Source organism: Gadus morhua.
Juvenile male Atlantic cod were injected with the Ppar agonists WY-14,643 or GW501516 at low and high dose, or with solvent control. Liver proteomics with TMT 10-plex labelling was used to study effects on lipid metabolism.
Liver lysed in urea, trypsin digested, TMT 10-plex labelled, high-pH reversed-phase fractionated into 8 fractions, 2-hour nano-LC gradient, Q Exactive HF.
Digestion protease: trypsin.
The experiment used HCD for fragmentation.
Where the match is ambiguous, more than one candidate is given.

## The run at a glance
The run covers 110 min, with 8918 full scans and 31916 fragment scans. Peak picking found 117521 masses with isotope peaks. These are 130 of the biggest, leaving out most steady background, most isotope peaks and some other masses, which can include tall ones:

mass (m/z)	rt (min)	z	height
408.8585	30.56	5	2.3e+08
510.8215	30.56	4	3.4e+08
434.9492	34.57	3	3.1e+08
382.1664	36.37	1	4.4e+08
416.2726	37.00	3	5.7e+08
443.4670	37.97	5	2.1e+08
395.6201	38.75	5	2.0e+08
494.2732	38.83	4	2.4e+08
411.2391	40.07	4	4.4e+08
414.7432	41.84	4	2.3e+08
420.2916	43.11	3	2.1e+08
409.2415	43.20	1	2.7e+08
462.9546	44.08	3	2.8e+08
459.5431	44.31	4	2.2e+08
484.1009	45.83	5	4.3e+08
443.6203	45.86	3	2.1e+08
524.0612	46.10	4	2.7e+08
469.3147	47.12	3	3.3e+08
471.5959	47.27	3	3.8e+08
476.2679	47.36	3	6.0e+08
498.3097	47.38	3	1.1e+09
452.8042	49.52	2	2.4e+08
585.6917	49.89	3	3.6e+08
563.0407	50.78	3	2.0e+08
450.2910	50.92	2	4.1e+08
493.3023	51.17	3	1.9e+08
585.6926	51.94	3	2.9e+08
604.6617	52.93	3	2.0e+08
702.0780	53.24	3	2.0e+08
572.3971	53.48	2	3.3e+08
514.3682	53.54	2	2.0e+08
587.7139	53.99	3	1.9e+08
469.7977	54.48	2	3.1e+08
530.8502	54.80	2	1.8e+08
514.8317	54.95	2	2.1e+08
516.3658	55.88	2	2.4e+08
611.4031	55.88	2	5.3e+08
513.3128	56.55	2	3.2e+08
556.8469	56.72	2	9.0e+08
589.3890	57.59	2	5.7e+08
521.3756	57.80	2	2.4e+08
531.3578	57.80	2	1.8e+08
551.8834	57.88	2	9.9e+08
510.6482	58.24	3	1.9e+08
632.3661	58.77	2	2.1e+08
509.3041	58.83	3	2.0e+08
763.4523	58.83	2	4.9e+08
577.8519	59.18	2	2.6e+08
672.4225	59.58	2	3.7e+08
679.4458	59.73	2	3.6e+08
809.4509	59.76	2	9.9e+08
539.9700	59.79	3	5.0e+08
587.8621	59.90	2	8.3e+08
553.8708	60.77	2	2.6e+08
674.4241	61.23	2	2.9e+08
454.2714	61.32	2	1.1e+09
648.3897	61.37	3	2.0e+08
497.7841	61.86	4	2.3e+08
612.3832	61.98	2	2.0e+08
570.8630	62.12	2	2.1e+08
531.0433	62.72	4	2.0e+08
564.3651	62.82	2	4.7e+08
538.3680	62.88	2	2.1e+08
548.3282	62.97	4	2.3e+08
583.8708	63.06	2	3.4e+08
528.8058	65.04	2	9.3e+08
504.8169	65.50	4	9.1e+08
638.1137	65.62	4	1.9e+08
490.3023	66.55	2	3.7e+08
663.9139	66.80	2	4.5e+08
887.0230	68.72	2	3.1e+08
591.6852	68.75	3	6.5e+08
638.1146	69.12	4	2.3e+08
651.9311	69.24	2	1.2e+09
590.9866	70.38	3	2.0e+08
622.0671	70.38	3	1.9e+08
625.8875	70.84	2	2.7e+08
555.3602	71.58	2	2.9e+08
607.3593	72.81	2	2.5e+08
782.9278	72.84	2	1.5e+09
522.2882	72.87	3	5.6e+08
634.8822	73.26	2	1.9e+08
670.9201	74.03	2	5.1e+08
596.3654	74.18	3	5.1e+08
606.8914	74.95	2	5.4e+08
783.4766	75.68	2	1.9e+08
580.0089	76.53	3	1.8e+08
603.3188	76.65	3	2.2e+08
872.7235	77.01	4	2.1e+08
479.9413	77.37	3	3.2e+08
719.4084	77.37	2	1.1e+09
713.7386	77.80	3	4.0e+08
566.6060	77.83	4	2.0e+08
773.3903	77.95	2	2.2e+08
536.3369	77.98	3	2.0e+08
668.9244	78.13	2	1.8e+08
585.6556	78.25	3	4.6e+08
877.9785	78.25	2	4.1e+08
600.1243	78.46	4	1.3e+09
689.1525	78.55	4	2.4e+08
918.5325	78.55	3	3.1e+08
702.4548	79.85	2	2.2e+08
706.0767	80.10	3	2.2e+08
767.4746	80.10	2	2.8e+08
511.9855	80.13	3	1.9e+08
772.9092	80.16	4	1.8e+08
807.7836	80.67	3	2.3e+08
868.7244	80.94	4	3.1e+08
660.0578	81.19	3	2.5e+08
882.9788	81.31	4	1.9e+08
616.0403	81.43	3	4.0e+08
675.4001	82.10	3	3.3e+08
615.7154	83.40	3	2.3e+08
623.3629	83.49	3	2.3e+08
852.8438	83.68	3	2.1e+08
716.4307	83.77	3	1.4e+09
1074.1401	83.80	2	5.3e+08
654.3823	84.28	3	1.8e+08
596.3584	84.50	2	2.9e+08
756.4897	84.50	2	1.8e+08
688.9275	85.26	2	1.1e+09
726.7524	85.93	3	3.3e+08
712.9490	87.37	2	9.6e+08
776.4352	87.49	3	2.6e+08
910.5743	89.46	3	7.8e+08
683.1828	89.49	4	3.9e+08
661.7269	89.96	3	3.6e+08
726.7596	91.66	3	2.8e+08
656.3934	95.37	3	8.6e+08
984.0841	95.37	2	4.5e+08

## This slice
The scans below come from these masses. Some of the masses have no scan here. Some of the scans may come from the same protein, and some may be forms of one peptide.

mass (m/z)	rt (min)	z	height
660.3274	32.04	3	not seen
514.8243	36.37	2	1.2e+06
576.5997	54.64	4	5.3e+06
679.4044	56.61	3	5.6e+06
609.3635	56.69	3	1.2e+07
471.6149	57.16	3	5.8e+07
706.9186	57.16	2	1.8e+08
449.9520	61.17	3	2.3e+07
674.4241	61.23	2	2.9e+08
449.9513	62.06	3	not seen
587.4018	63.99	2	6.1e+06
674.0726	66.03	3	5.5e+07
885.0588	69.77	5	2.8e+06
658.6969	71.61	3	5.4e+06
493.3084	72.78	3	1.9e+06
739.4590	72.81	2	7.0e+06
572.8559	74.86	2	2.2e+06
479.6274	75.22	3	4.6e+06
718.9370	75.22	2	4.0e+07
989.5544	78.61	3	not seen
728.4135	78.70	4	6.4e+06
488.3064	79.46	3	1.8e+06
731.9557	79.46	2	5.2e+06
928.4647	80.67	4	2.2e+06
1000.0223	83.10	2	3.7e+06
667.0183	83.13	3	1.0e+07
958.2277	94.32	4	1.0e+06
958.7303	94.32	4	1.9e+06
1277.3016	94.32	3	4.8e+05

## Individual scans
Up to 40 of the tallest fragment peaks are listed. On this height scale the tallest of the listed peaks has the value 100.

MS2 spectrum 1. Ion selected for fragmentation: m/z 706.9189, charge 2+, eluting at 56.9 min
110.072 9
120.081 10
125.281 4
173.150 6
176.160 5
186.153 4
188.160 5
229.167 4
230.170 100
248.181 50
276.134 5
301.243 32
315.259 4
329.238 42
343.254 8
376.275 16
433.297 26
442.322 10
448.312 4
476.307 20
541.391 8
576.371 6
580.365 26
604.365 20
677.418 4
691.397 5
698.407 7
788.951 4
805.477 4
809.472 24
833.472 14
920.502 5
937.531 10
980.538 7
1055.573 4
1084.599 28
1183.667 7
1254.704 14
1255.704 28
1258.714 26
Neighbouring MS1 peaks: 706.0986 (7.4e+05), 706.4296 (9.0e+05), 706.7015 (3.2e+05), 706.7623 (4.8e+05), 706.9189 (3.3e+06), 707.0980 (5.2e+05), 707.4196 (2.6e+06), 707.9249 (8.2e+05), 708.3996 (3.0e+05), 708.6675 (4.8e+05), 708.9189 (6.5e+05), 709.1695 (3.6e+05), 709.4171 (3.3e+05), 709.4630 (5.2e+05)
First choice: [+229.1629]-VFQTQFGK[+229.1629] [0.99]
Protein: Ureidopropionase, beta (UPB1, A0A8C5D7B5)
Peak assignments:
120.081,immonium F
230.170,cleaved tag
276.134,internal FQ
301.243,a1
329.238,b1
376.275,y1
433.297,y2
448.312,a2
476.307,b2
576.371,a3
580.365,y3
604.365,b3
691.397,y4-NH3
698.407,precursor-NH3 2+
805.477,a5
809.472,y5
833.472,b5
920.502,y6-NH3
937.531,y6
980.538,b6
1084.599,y7

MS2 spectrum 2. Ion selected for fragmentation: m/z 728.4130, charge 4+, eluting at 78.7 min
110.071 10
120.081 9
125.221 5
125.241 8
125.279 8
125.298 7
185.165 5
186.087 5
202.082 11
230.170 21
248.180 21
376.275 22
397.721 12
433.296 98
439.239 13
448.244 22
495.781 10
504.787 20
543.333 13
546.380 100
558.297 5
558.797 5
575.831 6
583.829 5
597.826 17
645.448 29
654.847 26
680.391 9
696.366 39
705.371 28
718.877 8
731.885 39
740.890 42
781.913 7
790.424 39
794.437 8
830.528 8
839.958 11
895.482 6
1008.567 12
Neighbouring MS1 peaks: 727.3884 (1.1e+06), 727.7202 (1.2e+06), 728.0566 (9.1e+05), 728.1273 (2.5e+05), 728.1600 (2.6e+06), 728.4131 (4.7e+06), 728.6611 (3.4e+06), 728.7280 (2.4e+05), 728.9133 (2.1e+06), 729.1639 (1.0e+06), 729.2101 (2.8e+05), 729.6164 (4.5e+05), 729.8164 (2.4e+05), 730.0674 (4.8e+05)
First choice: [+229.1629]-EALHNTLWNTAVVISNSGQVLGK[+229.1629] as its M+1 isotope [0.98]
Protein: Ureidopropionase, beta (UPB1, A0A8C5D7B5)
Peak assignments:
110.071,immonium H
186.087,internal GQ
202.082,internal SN
230.170,cleaved tag
376.275,y1
397.721,b5 2+
433.296,y2
439.239,b6-H2O 2+
448.244,b6 2+
495.781,b7-H2O 2+
504.787,b7 2+
543.333,b3
546.380,y3
597.826,b8 2+
645.448,y4
654.847,b9 2+
680.391,b4
696.366,b10-H2O 2+
705.371,b10 2+
731.885,b11-H2O 2+
740.890,b11 2+
781.913,b12-NH3 2+
790.424,b12 2+
794.437,b5
830.528,y6
839.958,b13 2+
895.482,b6
1008.567,b7

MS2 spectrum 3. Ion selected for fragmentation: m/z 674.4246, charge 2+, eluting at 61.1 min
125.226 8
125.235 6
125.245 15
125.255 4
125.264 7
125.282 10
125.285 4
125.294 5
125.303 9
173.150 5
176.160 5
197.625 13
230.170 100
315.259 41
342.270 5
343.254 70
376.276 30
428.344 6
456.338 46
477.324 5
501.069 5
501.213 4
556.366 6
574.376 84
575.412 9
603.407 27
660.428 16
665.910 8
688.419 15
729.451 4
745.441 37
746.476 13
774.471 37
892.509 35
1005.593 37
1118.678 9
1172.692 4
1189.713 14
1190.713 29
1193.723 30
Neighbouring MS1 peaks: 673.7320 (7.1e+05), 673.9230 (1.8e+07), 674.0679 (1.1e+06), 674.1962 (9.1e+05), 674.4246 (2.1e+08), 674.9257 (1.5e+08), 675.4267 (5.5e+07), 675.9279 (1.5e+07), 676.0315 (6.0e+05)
First choice: [+229.1629]-ILFGNPTK[+229.1629] [0.99]
Protein: Ureidopropionase, beta (UPB1, A0A8C5D7B5)
Peak assignments:
230.170,cleaved tag
315.259,a1
343.254,b1
376.276,y1
428.344,a2
456.338,b2
477.324,y2
556.366,y3-H2O
574.376,y3
575.412,a3
603.407,b3
660.428,b4
665.910,precursor-NH3 2+
688.419,y4
745.441,y5
746.476,a5
774.471,b5
892.509,y6
1005.593,y7

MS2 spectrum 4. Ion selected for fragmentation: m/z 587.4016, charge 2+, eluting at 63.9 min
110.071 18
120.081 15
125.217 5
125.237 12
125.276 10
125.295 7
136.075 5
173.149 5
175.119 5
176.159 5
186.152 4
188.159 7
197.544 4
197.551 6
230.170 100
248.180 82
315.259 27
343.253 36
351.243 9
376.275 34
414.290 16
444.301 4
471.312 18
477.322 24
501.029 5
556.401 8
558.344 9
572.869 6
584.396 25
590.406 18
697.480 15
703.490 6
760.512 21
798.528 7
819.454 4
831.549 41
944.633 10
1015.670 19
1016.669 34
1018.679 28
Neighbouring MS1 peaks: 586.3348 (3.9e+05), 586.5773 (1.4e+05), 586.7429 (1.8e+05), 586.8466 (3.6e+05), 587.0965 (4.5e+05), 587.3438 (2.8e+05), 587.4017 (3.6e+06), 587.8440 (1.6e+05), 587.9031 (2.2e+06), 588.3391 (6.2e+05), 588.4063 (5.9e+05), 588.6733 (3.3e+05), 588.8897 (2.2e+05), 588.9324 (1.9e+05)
First choice: [+229.1629]-IAGLLTK[+229.1629] [0.99]
Protein: Phenylalanine--tRNA ligase beta subunit (FARSB, A0A8C5BH27)
Peak assignments:
230.170,cleaved tag
315.259,a1
343.253,b1
376.275,y1
414.290,b2
471.312,b3
477.322,y2
556.401,a4
584.396,b4
590.406,y3
697.480,b5
703.490,y4
760.512,y5
798.528,b6
831.549,y6

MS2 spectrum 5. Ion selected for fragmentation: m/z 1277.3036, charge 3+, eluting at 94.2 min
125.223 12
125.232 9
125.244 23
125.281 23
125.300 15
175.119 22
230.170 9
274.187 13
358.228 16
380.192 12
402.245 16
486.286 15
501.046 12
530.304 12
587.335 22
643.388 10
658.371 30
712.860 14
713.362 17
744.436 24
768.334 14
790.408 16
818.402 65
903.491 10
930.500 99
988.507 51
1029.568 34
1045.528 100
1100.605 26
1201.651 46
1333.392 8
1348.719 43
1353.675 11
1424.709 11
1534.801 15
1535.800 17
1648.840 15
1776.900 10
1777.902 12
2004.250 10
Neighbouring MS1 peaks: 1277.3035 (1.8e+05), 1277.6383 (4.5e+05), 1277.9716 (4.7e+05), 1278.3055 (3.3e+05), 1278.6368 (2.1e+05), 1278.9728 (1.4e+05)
First choice: [+229.1629]-QQTAC[+57.0215]IGGPPNAC[+57.0215]LDQLQNWFTAVGETLQQVR [0.99]
Protein: Signal transducer and activator of transcription (STAT1, A0A8C5FJ11)
Peak assignments:
175.119,y1
230.170,cleaved tag
274.187,y2
358.228,b1
380.192,internal PPNA
402.245,y3
486.286,b2
530.304,y4
587.335,b3
643.388,y5
658.371,b4
744.436,y6
790.408,a5
818.402,b5
930.500,y8
988.507,b7
1029.568,y9
1045.528,b8
1100.605,y10
1201.651,y11
1348.719,y12
1353.675,b11
1424.709,b12
1534.801,y13
1535.800,y13 13C
1648.840,y14
1776.900,y15
1777.902,y15 13C

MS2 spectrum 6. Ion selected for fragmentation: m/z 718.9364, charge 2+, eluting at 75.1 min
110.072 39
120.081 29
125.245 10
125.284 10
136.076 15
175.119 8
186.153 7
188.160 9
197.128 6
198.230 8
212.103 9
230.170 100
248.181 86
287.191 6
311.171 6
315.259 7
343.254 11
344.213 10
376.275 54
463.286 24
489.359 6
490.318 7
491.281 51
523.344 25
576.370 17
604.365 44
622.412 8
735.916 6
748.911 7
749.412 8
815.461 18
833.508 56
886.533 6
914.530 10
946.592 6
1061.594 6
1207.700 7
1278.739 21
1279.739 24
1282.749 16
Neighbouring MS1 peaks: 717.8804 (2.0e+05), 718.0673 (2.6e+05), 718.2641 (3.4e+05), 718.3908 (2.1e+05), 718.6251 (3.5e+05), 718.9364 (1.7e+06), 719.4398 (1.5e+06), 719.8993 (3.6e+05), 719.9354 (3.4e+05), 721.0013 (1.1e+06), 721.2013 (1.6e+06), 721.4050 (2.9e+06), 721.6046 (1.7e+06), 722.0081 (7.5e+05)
First choice: [+229.1629]-GGFLPNVFK[+229.1629] [0.99]
Protein: Carboxymuconolactone decarboxylase-like domain-containing protein (si:ch211-175m2.5, A0A8C4YWL6)
Peak assignments:
120.081,immonium F
212.103,internal PN
230.170,cleaved tag
287.191,b1
311.171,internal PNV
344.213,b2
376.275,y1
463.286,a3
491.281,b3
523.344,y2
576.370,a4
604.365,b4
622.412,y3
815.461,b6
833.508,y5
886.533,a7
914.530,b7
946.592,y6
1061.594,b8

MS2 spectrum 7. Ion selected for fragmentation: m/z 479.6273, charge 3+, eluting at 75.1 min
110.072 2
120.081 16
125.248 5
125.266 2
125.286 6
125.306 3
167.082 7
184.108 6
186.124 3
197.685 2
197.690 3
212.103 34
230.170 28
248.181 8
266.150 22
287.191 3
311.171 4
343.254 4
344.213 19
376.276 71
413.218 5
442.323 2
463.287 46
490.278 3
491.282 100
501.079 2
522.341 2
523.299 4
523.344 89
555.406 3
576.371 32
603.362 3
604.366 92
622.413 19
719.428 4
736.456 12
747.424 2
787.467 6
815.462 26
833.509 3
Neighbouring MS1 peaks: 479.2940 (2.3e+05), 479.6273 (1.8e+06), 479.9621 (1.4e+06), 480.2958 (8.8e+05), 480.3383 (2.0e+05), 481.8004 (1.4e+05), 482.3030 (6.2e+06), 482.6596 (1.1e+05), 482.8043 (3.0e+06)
The same neutral mass as scan 6, at another charge and at about the same time. Recurring here: that scan's b2, b3, b4, b6, y1, y2, y3 and y5.
First choice: [+229.1629]-GGFLPNVFK[+229.1629] [0.99]
Protein: Carboxymuconolactone decarboxylase-like domain-containing protein (si:ch211-175m2.5, A0A8C4YWL6)
Peak assignments:
120.081,immonium F
184.108,internal PN-CO
212.103,internal PN
230.170,cleaved tag
287.191,b1
311.171,internal PNV
344.213,b2
376.276,y1
463.287,a3
491.282,b3
523.344,y2
576.371,a4
604.366,b4
622.413,y3
719.428,y4-NH3
736.456,y4
787.467,a6
815.462,b6
833.509,y5

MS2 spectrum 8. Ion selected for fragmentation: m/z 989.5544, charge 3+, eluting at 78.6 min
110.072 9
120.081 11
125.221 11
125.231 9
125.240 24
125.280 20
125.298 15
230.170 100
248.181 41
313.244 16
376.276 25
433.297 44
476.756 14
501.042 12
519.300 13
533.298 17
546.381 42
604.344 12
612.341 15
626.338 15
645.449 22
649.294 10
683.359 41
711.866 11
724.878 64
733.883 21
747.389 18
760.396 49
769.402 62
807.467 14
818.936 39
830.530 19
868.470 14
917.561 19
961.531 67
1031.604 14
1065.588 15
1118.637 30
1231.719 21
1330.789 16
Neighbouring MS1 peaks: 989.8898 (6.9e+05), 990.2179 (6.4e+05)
First choice: [+229.1629]-EALH[+57.0215]NTLWNTAVVISNSGQVLGK[+229.1629] [0.65]
Protein: Ureidopropionase, beta (UPB1, A0A8C5D7B5), if the peptide is right
Peak assignments:
110.072,immonium H
230.170,cleaved tag
376.276,y1
433.297,y2
476.756,b6 2+
533.298,b7 2+
546.381,y3
626.338,b8 2+
645.449,y4
683.359,b9 2+
724.878,b10-H2O 2+
733.883,b10 2+
760.396,b11-H2O 2+
769.402,b11 2+
818.936,b12 2+
830.530,y6
868.470,b13 2+
917.561,y7
1031.604,y8
1065.588,b7
1118.637,y9
1231.719,y10
1330.789,y11

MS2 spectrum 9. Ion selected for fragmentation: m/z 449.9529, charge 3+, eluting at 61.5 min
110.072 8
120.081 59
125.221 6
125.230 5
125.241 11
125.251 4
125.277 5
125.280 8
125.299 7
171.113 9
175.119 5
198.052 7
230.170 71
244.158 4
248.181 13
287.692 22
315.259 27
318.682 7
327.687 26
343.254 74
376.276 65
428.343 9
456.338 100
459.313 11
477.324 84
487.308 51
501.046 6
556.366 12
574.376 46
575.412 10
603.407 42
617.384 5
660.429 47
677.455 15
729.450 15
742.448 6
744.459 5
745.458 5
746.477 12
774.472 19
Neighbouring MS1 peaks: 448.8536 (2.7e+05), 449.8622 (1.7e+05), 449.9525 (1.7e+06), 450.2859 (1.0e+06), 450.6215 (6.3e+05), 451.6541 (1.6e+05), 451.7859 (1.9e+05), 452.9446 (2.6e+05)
The same neutral mass as scan 3, at another charge and at about the same time. Recurring here: scan 3's b1, b2, b3, b4, b5, y1, y2 and y3.
First choice: [+229.1629]-ILFGNPTK[+229.1629] [0.99]
Protein: Ureidopropionase, beta (UPB1, A0A8C5D7B5)
Peak assignments:
120.081,immonium F
230.170,cleaved tag
287.692,y3 2+
315.259,a1
343.254,b1
376.276,y1
428.343,a2
456.338,b2
459.313,y2-H2O
477.324,y2
556.366,y3-H2O
574.376,y3
575.412,a3
603.407,b3
660.429,b4
746.477,a5
774.472,b5

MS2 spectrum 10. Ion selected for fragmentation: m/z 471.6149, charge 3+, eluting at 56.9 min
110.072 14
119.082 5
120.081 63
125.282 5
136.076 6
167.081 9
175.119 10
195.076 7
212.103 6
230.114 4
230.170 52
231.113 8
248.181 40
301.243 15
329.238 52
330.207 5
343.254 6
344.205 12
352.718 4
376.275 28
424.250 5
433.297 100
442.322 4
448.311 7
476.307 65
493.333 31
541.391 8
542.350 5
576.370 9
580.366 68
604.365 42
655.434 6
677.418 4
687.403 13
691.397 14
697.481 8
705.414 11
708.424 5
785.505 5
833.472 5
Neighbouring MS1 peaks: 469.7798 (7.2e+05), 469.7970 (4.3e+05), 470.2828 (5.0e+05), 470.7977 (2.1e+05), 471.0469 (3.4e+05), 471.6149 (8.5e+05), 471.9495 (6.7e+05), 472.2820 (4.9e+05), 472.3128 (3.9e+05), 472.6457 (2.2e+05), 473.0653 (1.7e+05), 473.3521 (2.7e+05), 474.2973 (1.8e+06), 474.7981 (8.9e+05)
Same neutral mass as scan 1, at another charge and at about the same time. Recurring here: scan 1's b1, b2, b3, b5, y1, y2 and y3.
First choice: [+229.1629]-VFQTQFGK[+229.1629] [0.99]
Protein: Ureidopropionase, beta (UPB1, A0A8C5D7B5)
Peak assignments:
120.081,immonium F
212.103,internal QT-H2O
230.114,internal QT
230.170,cleaved tag
301.243,a1
329.238,b1
376.275,y1
433.297,y2
448.311,a2
476.307,b2
576.370,a3
580.366,y3
604.365,b3
677.418,a4
687.403,b4-H2O
691.397,y4-NH3
705.414,b4
708.424,y4
833.472,b5

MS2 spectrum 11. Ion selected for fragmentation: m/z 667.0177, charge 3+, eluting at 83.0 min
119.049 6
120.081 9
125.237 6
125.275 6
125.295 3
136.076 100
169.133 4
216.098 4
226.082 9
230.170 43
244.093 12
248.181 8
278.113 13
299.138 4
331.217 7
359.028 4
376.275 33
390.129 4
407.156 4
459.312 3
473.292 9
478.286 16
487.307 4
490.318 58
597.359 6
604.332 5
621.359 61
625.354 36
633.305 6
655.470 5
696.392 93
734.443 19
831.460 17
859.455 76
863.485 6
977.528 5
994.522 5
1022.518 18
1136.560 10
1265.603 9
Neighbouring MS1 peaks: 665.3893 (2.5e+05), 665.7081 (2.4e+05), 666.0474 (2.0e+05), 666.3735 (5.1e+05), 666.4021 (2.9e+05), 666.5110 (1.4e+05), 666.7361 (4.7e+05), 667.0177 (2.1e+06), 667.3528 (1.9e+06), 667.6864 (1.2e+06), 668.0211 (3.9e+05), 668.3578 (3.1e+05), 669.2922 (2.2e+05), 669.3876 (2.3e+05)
First choice: [+229.1629]-TFFAYYNELMNK[+229.1629] [0.99]
Protein: Carboxymuconolactone decarboxylase-like domain-containing protein (si:ch211-175m2.5, A0A8C4YWL6)
Peak assignments:
120.081,immonium F
136.076,immonium Y
216.098,internal NE-CO
226.082,internal NE-H2O
230.170,cleaved tag
244.093,internal NE
278.113,internal YN
331.217,b1
376.275,y1
407.156,internal YNE
473.292,y2-NH3
478.286,b2
490.318,y2
597.359,a3
604.332,y3-NH3
621.359,y3
625.354,b3
696.392,b4
734.443,y4
831.460,a5
859.455,b5
863.485,y5
977.528,y6
994.522,a6
1022.518,b6
1136.560,b7
1265.603,b8

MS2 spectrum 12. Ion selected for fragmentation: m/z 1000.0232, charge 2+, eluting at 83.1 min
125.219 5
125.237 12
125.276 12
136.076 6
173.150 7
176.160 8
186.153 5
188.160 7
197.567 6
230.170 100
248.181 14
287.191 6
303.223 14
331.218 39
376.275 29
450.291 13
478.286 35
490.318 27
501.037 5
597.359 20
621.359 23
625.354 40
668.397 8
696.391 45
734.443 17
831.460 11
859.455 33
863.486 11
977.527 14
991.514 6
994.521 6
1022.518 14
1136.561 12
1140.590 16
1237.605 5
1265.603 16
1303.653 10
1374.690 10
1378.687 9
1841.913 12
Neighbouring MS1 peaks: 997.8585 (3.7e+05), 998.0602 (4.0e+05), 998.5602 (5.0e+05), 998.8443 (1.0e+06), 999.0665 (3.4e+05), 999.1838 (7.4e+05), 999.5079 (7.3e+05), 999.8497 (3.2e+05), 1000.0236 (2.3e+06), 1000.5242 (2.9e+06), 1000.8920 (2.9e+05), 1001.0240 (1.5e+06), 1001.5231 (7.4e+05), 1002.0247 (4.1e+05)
The same neutral mass as scan 11, in a different charge state and at about the same time. The peaks in common include scan 11's b7, b8, y1, y2, y3, y4, y5 and y6.
First choice: [+229.1629]-TFFAYYNELMNK[+229.1629] [0.99]
Protein: Carboxymuconolactone decarboxylase-like domain-containing protein (si:ch211-175m2.5, A0A8C4YWL6)
Peak assignments:
136.076,immonium Y
230.170,cleaved tag
303.223,a1
331.218,b1
376.275,y1
450.291,a2
478.286,b2
490.318,y2
597.359,a3
621.359,y3
625.354,b3
668.397,a4
696.391,b4
734.443,y4
831.460,a5
859.455,b5
863.486,y5
977.527,y6
991.514,precursor-NH3 2+
994.521,a6
1022.518,b6
1136.561,b7
1140.590,y7
1237.605,a8
1265.603,b8
1303.653,y8
1374.690,y9
1378.687,b9

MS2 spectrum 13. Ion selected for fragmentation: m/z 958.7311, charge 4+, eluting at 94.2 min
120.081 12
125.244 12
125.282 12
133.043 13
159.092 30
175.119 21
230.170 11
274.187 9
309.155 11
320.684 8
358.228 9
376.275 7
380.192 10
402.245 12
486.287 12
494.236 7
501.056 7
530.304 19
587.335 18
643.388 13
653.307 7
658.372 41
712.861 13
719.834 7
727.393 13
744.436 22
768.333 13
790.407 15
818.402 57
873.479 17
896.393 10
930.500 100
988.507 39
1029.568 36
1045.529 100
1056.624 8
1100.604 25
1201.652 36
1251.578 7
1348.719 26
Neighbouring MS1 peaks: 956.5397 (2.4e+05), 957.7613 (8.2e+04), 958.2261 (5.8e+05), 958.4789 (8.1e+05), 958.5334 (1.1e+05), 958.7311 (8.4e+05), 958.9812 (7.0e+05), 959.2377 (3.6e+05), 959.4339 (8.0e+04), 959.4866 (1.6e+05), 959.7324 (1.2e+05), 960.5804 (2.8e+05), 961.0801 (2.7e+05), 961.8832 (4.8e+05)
First choice: [+229.1629]-QQTAC[+57.0215]IGGPPNAC[+57.0215]LDQLQNWFTAVGETLQQVR as its M+2 isotope [0.95]
Protein: Signal transducer and activator of transcription (STAT1, A0A8C5FJ11)
Peak assignments:
120.081,immonium F
133.043,immonium C(cam)
159.092,immonium W
175.119,y1
230.170,cleaved tag
274.187,y2
309.155,internal PPN
358.228,b1
380.192,internal PPNA
402.245,y3
486.287,b2
530.304,y4
587.335,b3
643.388,y5
653.307,internal PPNAC[+57.0215]L
658.372,b4
744.436,y6
790.407,a5
818.402,b5
873.479,y7
930.500,y8
988.507,b7
1029.568,y9
1045.529,b8
1100.604,y10
1201.652,y11
1348.719,y12

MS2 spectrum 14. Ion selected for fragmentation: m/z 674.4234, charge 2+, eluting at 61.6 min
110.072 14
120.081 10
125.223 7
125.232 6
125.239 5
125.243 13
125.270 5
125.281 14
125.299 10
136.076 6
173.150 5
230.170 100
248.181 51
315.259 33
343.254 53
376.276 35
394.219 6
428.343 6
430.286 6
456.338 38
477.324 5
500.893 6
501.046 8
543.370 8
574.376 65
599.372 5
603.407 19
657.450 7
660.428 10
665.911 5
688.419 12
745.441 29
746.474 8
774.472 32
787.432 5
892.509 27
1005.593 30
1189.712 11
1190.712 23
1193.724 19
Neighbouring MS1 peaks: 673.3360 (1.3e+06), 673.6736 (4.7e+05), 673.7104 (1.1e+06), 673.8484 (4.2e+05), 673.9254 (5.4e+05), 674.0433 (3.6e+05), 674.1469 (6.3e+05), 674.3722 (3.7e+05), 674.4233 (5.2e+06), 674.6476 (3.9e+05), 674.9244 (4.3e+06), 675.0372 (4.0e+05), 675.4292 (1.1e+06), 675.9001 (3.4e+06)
The same precursor as scan 3. Shared peaks include scan 3's b5, y1, y2, y3, y4, y5, y6 and y7.
First choice: [+229.1629]-ILFGNPTK[+229.1629] [0.99]
Protein: Ureidopropionase, beta (UPB1, A0A8C5D7B5)
Peak assignments:
120.081,immonium F
230.170,cleaved tag
315.259,a1
343.254,b1
376.276,y1
428.343,a2
456.338,b2
477.324,y2
574.376,y3
603.407,b3
660.428,b4
665.911,precursor-NH3 2+
688.419,y4
745.441,y5
746.474,a5
774.472,b5
892.509,y6
1005.593,y7

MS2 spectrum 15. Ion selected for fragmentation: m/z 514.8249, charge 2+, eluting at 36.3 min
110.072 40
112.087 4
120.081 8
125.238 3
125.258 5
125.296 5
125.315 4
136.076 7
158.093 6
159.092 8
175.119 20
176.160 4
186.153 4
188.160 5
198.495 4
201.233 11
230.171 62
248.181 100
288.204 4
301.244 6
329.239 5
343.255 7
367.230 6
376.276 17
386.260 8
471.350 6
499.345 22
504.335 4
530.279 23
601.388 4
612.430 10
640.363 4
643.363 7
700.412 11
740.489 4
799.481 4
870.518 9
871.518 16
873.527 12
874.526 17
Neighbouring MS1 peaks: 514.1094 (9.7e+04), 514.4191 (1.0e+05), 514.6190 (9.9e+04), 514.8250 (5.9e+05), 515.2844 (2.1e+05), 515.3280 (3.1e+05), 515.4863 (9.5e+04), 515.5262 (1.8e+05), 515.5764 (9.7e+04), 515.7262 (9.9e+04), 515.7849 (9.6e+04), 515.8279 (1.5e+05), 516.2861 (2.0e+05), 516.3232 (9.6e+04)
First choice: [+229.1629]-VGLIQNR [0.85]
Protein: Ureidopropionase, beta (UPB1, A0A8C5D7B5)
Peak assignments:
112.087,immonium R-NH3
158.093,y1-NH3
175.119,y1
230.171,cleaved tag
301.244,a1
329.239,b1
386.260,b2
471.350,a3
499.345,b3
612.430,b4
700.412,y6
740.489,b5

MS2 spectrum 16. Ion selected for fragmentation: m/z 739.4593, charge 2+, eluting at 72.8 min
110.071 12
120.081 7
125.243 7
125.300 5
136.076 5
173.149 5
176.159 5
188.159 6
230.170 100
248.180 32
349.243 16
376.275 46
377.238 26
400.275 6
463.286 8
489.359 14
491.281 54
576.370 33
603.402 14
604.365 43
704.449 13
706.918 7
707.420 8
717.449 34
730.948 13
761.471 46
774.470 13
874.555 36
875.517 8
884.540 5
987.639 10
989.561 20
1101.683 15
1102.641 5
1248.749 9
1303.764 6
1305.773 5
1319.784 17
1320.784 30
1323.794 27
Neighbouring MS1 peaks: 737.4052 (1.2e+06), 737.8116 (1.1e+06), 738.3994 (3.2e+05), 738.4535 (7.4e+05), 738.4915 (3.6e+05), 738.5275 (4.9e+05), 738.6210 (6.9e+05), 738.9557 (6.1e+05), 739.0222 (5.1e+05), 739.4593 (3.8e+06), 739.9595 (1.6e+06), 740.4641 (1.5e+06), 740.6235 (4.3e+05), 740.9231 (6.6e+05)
First choice: [+229.1629]-FNILGTNIK[+229.1629] [0.99]
Protein: Signal transducer and activator of transcription (STAT1, A0A8C5FJ11)
Peak assignments:
120.081,immonium F
230.170,cleaved tag
349.243,a1
376.275,y1
377.238,b1
463.286,a2
489.359,y2
491.281,b2
576.370,a3
603.402,y3
604.365,b3
704.449,y4
717.449,b4
730.948,precursor-NH3 2+
761.471,y5
774.470,b5
874.555,y6
875.517,b6
987.639,y7
989.561,b7
1101.683,y8
1102.641,b8

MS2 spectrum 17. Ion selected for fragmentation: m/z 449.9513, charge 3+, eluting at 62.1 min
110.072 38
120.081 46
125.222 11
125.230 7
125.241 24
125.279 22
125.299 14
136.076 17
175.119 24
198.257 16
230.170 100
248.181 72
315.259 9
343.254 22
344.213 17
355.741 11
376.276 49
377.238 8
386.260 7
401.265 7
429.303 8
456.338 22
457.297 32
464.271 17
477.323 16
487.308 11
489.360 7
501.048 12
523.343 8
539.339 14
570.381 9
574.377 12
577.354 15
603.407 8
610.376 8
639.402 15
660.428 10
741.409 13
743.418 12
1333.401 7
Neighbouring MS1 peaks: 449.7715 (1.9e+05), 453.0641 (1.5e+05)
The same neutral mass as scan 14, in a different charge state and at about the same time. The peaks in common include scan 14's b1, b2, b3, b4, y1, y2 and y3.
First choice: [+229.1629]-ILFGNPTK[+229.1629] [0.99]
Protein: Ureidopropionase, beta (UPB1, A0A8C5D7B5)
Peak assignments:
120.081,immonium F
230.170,cleaved tag
315.259,a1
343.254,b1
376.276,y1
456.338,b2
477.323,y2
574.377,y3
603.407,b3
660.428,b4

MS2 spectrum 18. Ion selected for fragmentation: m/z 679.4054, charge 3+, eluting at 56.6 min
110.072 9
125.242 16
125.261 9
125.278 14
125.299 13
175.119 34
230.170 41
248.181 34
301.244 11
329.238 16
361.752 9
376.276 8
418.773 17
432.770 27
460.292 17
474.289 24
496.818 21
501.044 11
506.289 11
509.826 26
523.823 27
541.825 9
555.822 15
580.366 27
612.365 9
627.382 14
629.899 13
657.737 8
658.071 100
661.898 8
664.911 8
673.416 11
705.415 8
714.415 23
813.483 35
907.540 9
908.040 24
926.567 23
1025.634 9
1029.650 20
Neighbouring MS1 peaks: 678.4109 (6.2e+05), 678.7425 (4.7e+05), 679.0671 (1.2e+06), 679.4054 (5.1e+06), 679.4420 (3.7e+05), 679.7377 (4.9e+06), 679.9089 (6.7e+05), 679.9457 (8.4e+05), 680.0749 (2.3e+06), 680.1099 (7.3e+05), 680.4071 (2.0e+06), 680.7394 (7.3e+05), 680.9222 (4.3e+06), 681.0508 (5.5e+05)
First choice: [+229.1629]-K[+229.1629]YNM[+15.9949]VIVSPILER [0.99]
Protein: Ureidopropionase, beta (UPB1, A0A8C5D7B5)
Peak assignments:
175.119,y1
230.170,cleaved tag
432.770,b3 2+
506.289,b4 2+
555.822,b5 2+
612.365,b6 2+
627.382,y5
658.071,precursor-CH4SO 3+
661.898,b7 2+
705.415,b8 2+
714.415,y6
813.483,y7
926.567,y8
1025.634,y9

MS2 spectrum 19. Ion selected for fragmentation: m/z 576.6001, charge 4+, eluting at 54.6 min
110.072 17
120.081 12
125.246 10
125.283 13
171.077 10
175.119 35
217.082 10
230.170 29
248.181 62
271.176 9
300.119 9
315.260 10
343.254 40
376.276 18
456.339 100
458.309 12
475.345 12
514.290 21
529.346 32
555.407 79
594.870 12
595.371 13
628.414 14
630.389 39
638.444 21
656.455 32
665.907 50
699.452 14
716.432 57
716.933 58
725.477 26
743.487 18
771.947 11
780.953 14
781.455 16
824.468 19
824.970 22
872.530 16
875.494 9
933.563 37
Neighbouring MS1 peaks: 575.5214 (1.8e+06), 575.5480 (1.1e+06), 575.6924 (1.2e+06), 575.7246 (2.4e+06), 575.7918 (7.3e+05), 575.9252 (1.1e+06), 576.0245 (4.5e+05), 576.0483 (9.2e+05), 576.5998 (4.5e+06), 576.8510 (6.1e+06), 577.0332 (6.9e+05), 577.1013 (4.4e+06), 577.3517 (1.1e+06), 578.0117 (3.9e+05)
First choice: [+229.1629]-LLVTSETAAVRPHAVAAVLR [0.99]
Protein: Phenylalanine--tRNA ligase beta subunit (FARSB, A0A8C5BH27)
Peak assignments:
110.072,immonium H
175.119,y1
217.082,internal SE
230.170,cleaved tag
271.176,y2-NH3
315.260,a1
343.254,b1
456.339,b2
458.309,y4
529.346,y5
555.407,b3
594.870,y11 2+
595.371,y11 2+ 13C
628.414,y6
630.389,y12 2+
638.444,b4-H2O
656.455,b4
665.907,y13 2+
699.452,y7
716.432,y14 2+
716.933,y14 2+ 13C
725.477,b5-H2O
743.487,b5
771.947,y15-H2O 2+
780.953,y15 2+
781.455,y15 2+ 13C
824.468,y16 2+
824.970,y16 2+ 13C
872.530,b6
933.563,y9

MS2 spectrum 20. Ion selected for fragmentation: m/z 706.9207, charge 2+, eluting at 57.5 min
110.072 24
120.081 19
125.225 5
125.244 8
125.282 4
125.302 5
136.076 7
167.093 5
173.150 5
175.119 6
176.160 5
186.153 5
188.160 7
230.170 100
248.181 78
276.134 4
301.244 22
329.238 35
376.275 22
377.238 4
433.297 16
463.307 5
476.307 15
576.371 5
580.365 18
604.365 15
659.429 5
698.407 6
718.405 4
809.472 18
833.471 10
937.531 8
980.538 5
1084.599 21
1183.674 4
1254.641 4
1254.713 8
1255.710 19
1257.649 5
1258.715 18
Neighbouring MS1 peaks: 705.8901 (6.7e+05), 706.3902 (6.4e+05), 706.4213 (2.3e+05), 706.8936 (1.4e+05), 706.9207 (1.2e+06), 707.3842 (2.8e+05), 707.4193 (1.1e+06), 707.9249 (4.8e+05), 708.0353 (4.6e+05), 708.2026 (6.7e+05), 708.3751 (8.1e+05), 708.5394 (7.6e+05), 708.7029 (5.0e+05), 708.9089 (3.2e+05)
Same precursor as scan 1. Shared peaks include that scan's b5, b6, y1, y2, y3, y5, y6 and y7.
First choice: [+229.1629]-VFQTQFGK[+229.1629] [0.99]
Protein: Ureidopropionase, beta (UPB1, A0A8C5D7B5)
Peak assignments:
120.081,immonium F
230.170,cleaved tag
276.134,internal FQ
301.244,a1
329.238,b1
376.275,y1
433.297,y2
476.307,b2
576.371,a3
580.365,y3
604.365,b3
698.407,precursor-NH3 2+
809.472,y5
833.471,b5
937.531,y6
980.538,b6
1084.599,y7

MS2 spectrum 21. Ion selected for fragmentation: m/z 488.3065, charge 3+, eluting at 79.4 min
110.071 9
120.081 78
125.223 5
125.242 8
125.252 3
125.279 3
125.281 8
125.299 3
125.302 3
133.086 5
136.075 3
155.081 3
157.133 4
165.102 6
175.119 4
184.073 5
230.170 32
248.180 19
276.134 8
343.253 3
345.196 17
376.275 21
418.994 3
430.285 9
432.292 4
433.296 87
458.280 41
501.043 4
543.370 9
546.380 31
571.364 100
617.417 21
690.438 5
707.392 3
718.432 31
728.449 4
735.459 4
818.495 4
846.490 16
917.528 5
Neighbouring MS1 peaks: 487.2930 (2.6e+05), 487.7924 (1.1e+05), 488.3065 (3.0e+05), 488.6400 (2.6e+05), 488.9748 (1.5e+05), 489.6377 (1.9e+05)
First choice: [+229.1629]-DLLFQALGK[+229.1629] [0.99]
Protein: Phenylalanine--tRNA ligase beta subunit (FARSB, A0A8C5BH27)
Peak assignments:
120.081,immonium F
230.170,cleaved tag
276.134,internal FQ
345.196,b1
376.275,y1
430.285,a2
433.296,y2
458.280,b2
543.370,a3
546.380,y3
571.364,b3
617.417,y4
690.438,a4
718.432,b4
728.449,y5-NH3
818.495,a5
846.490,b5
917.528,b6

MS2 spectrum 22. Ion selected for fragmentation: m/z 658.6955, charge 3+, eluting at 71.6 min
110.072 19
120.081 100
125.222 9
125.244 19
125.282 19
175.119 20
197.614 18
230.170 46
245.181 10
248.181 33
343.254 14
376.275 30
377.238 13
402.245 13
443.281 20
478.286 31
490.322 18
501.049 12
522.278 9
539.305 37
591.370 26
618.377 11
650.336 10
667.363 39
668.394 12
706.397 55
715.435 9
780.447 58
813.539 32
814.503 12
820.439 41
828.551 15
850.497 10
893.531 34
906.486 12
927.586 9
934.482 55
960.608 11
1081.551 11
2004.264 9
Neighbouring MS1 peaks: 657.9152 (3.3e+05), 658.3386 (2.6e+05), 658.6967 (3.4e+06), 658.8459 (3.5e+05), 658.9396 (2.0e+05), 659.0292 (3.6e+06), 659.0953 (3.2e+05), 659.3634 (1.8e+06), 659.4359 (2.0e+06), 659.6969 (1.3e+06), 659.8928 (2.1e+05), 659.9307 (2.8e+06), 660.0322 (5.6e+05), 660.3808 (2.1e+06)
First choice: [+229.1629]-FTLDNNFLLQHNIR [0.99]
Protein: Signal transducer and activator of transcription (STAT1, A0A8C5FJ11)
Peak assignments:
110.072,immonium H
120.081,immonium F
175.119,y1
230.170,cleaved tag
377.238,b1
402.245,y3
478.286,b2
522.278,y4-NH3
539.305,y4
591.370,b3
650.336,y5-NH3
667.363,y5
706.397,b4
780.447,y6
820.439,b5
893.531,y7
906.486,a6
934.482,b6
1081.551,b7

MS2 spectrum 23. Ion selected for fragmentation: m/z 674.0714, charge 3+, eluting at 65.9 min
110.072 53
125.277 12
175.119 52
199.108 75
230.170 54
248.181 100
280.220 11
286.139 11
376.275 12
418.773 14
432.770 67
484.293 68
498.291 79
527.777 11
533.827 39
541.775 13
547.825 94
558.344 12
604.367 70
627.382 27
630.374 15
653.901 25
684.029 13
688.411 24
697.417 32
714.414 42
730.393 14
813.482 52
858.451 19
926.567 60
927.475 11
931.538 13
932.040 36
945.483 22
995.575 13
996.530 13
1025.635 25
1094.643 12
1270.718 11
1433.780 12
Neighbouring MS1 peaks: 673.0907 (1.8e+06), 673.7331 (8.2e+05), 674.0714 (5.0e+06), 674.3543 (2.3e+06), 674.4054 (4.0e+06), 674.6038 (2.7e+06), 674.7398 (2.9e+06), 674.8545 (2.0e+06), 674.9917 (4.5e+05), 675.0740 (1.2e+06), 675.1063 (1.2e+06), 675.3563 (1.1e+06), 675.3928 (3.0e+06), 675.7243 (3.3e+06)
Relative to scan 18, this peptide measures about 16.00 Da lighter. Recurring here: scan 18's b3 2+, y1, y5, y6, y7, y8 and y9. Shifted by that mass, divided by the ion's charge: scan 18's b4 2+ to 498.291, b5 2+ to 547.825, b6 2+ to 604.367, b7 2+ to 653.901, b8 2+ to 697.417.
First choice: [+229.1629]-K[+229.1629]YNMVIVSPILER [0.99]
Protein: Ureidopropionase, beta (UPB1, A0A8C5D7B5)
Peak assignments:
175.119,y1
230.170,cleaved tag
432.770,b3 2+
498.291,b4 2+
547.825,b5 2+
604.367,b6 2+
627.382,y5
653.901,b7 2+
688.411,b8-H2O 2+
697.417,b8 2+
714.414,y6
813.482,y7
926.567,y8
995.575,b4
1025.635,y9
1094.643,b5
1270.718,y11
1433.780,y12

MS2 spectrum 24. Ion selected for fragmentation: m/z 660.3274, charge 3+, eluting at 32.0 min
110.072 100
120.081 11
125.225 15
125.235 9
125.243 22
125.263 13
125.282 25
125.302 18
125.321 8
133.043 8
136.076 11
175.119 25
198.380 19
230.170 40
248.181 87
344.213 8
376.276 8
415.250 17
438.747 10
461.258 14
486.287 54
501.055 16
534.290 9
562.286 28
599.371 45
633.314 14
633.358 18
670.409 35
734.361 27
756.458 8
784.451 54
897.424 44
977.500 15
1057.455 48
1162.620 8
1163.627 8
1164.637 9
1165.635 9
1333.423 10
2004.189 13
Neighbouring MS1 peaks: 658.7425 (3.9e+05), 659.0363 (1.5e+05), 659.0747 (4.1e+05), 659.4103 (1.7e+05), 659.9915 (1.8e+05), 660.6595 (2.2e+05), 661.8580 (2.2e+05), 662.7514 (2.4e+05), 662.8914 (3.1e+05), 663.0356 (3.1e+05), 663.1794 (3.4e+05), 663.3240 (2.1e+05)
First choice: [+229.1629]-NAAIANHC[+57.0215]YTC[+57.0215]AINR as its M+1 isotope [0.99]
Protein: Ureidopropionase, beta (UPB1, A0A8C5D7B5)
Peak assignments:
110.072,immonium H
133.043,immonium C(cam)
136.076,immonium Y
175.119,y1
230.170,cleaved tag
344.213,b1
415.250,b2
461.258,b7 2+
486.287,b3
599.371,b4
633.314,y5
670.409,b5
734.361,y6
756.458,a6
784.451,b6
897.424,y7
1057.455,y8

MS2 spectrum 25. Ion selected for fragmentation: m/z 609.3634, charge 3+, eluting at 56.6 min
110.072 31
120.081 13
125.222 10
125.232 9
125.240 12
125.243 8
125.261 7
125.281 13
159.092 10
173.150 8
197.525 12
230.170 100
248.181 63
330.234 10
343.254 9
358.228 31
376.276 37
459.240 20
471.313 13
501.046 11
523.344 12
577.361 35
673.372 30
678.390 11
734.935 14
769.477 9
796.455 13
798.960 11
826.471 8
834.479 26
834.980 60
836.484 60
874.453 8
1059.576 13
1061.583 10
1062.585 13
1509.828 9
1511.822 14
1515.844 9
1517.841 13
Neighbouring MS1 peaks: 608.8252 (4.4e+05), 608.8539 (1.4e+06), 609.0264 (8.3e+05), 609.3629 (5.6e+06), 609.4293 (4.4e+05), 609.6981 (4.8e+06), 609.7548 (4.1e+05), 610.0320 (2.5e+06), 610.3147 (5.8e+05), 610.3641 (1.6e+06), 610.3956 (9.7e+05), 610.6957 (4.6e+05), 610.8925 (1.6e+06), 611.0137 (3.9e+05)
First choice: [+229.1629]-QISDK[+229.1629]WSFK[+229.1629] [0.99]
Protein: Ureidopropionase, beta (UPB1, A0A8C5D7B5)
Peak assignments:
120.081,immonium F
159.092,immonium W
230.170,cleaved tag
330.234,a1
358.228,b1
376.276,y1
471.313,b2
523.344,y2
577.361,y5 2+
673.372,b4
678.390,y7 2+
734.935,y8 2+
796.455,y4

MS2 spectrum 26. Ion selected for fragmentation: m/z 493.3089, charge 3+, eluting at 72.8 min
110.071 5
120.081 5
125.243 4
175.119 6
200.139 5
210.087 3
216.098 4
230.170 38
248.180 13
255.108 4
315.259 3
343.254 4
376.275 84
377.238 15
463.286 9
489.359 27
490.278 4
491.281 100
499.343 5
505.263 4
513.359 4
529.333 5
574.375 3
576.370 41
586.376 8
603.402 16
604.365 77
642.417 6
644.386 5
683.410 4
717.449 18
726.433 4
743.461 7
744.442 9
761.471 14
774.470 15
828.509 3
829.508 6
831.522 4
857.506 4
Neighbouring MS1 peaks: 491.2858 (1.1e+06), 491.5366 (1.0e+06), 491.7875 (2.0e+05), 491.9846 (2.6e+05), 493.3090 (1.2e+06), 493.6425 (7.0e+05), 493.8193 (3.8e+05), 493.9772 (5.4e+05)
The same neutral mass as scan 16, at another charge and at about the same time. Recurring here: scan 16's b2, b3, b4, b5, y1, y2, y3 and y5.
First choice: [+229.1629]-FNILGTNIK[+229.1629] [0.99]
Protein: Signal transducer and activator of transcription (STAT1, A0A8C5FJ11)
Peak assignments:
120.081,immonium F
216.098,internal TN
230.170,cleaved tag
376.275,y1
377.238,b1
463.286,a2
489.359,y2
491.281,b2
576.370,a3
586.376,y3-NH3
603.402,y3
604.365,b3
717.449,b4
743.461,y5-H2O
744.442,y5-NH3
761.471,y5
774.470,b5
857.506,b6-H2O

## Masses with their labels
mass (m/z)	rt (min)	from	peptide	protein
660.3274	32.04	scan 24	[+229.1629]-NAAIANHC[+57.0215]YTC[+57.0215]AINR as its M+1 isotope	UPB1
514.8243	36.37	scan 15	[+229.1629]-VGLIQNR	UPB1
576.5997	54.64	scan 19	[+229.1629]-LLVTSETAAVRPHAVAAVLR	FARSB
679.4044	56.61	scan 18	[+229.1629]-K[+229.1629]YNM[+15.9949]VIVSPILER	UPB1
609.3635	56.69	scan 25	[+229.1629]-QISDK[+229.1629]WSFK[+229.1629]	UPB1
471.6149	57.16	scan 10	[+229.1629]-VFQTQFGK[+229.1629]	UPB1
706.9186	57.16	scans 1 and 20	[+229.1629]-VFQTQFGK[+229.1629]	UPB1
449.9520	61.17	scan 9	[+229.1629]-ILFGNPTK[+229.1629]	UPB1
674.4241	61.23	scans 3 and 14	[+229.1629]-ILFGNPTK[+229.1629]	UPB1
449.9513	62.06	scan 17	[+229.1629]-ILFGNPTK[+229.1629]	UPB1
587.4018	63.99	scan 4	[+229.1629]-IAGLLTK[+229.1629]	FARSB
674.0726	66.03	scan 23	[+229.1629]-K[+229.1629]YNMVIVSPILER	UPB1
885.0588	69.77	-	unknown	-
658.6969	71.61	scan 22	[+229.1629]-FTLDNNFLLQHNIR	STAT1
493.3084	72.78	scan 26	[+229.1629]-FNILGTNIK[+229.1629]	STAT1
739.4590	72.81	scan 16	[+229.1629]-FNILGTNIK[+229.1629]	STAT1
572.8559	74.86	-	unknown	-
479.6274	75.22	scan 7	[+229.1629]-GGFLPNVFK[+229.1629]	si:ch211-175m2.5
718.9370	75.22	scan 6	[+229.1629]-GGFLPNVFK[+229.1629]	si:ch211-175m2.5
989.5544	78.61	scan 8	[+229.1629]-EALH[+57.0215]NTLWNTAVVISNSGQVLGK[+229.1629] (uncertain)	UPB1, if the peptide is right
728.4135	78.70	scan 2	[+229.1629]-EALHNTLWNTAVVISNSGQVLGK[+229.1629] as its M+1 isotope	UPB1
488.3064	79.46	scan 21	[+229.1629]-DLLFQALGK[+229.1629]	FARSB
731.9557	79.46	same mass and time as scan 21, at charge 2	[+229.1629]-DLLFQALGK[+229.1629]	FARSB
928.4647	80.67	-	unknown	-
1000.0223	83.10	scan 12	[+229.1629]-TFFAYYNELMNK[+229.1629]	si:ch211-175m2.5
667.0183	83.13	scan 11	[+229.1629]-TFFAYYNELMNK[+229.1629]	si:ch211-175m2.5
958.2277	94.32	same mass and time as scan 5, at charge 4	[+229.1629]-QQTAC[+57.0215]IGGPPNAC[+57.0215]LDQLQNWFTAVGETLQQVR	STAT1
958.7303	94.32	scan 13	[+229.1629]-QQTAC[+57.0215]IGGPPNAC[+57.0215]LDQLQNWFTAVGETLQQVR as its M+2 isotope	STAT1
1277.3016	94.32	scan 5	[+229.1629]-QQTAC[+57.0215]IGGPPNAC[+57.0215]LDQLQNWFTAVGETLQQVR	STAT1

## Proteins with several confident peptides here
- Scans 1, 2, 3, 9, 10, 14, 15, 17, 18, 20, 23, 24 and 25: 7 peptides of Ureidopropionase, beta (UPB1, A0A8C5D7B5). These scans cover residues 28-35, 74-80, 157-192, 219-226, 273-287 and 348-356 of its 383 residues. Scan 8 may belong here too.
- Scans 4, 19 and 21: 3 peptides of Phenylalanine--tRNA ligase beta subunit (FARSB, A0A8C5BH27). These scans cover residues 9-17, 109-128 and 328-334 of its 703 residues.
- Scans 5, 13, 16, 22 and 26: 3 peptides of Signal transducer and activator of transcription (STAT1, A0A8C5FJ11). These scans cover residues 71-84, 241-272 and 376-384 of its 778 residues.
- Scans 6, 7, 11 and 12: 2 peptides of Carboxymuconolactone decarboxylase-like domain-containing protein (si:ch211-175m2.5, A0A8C4YWL6). These scans cover residues 69-77 and 88-99 of its 237 residues.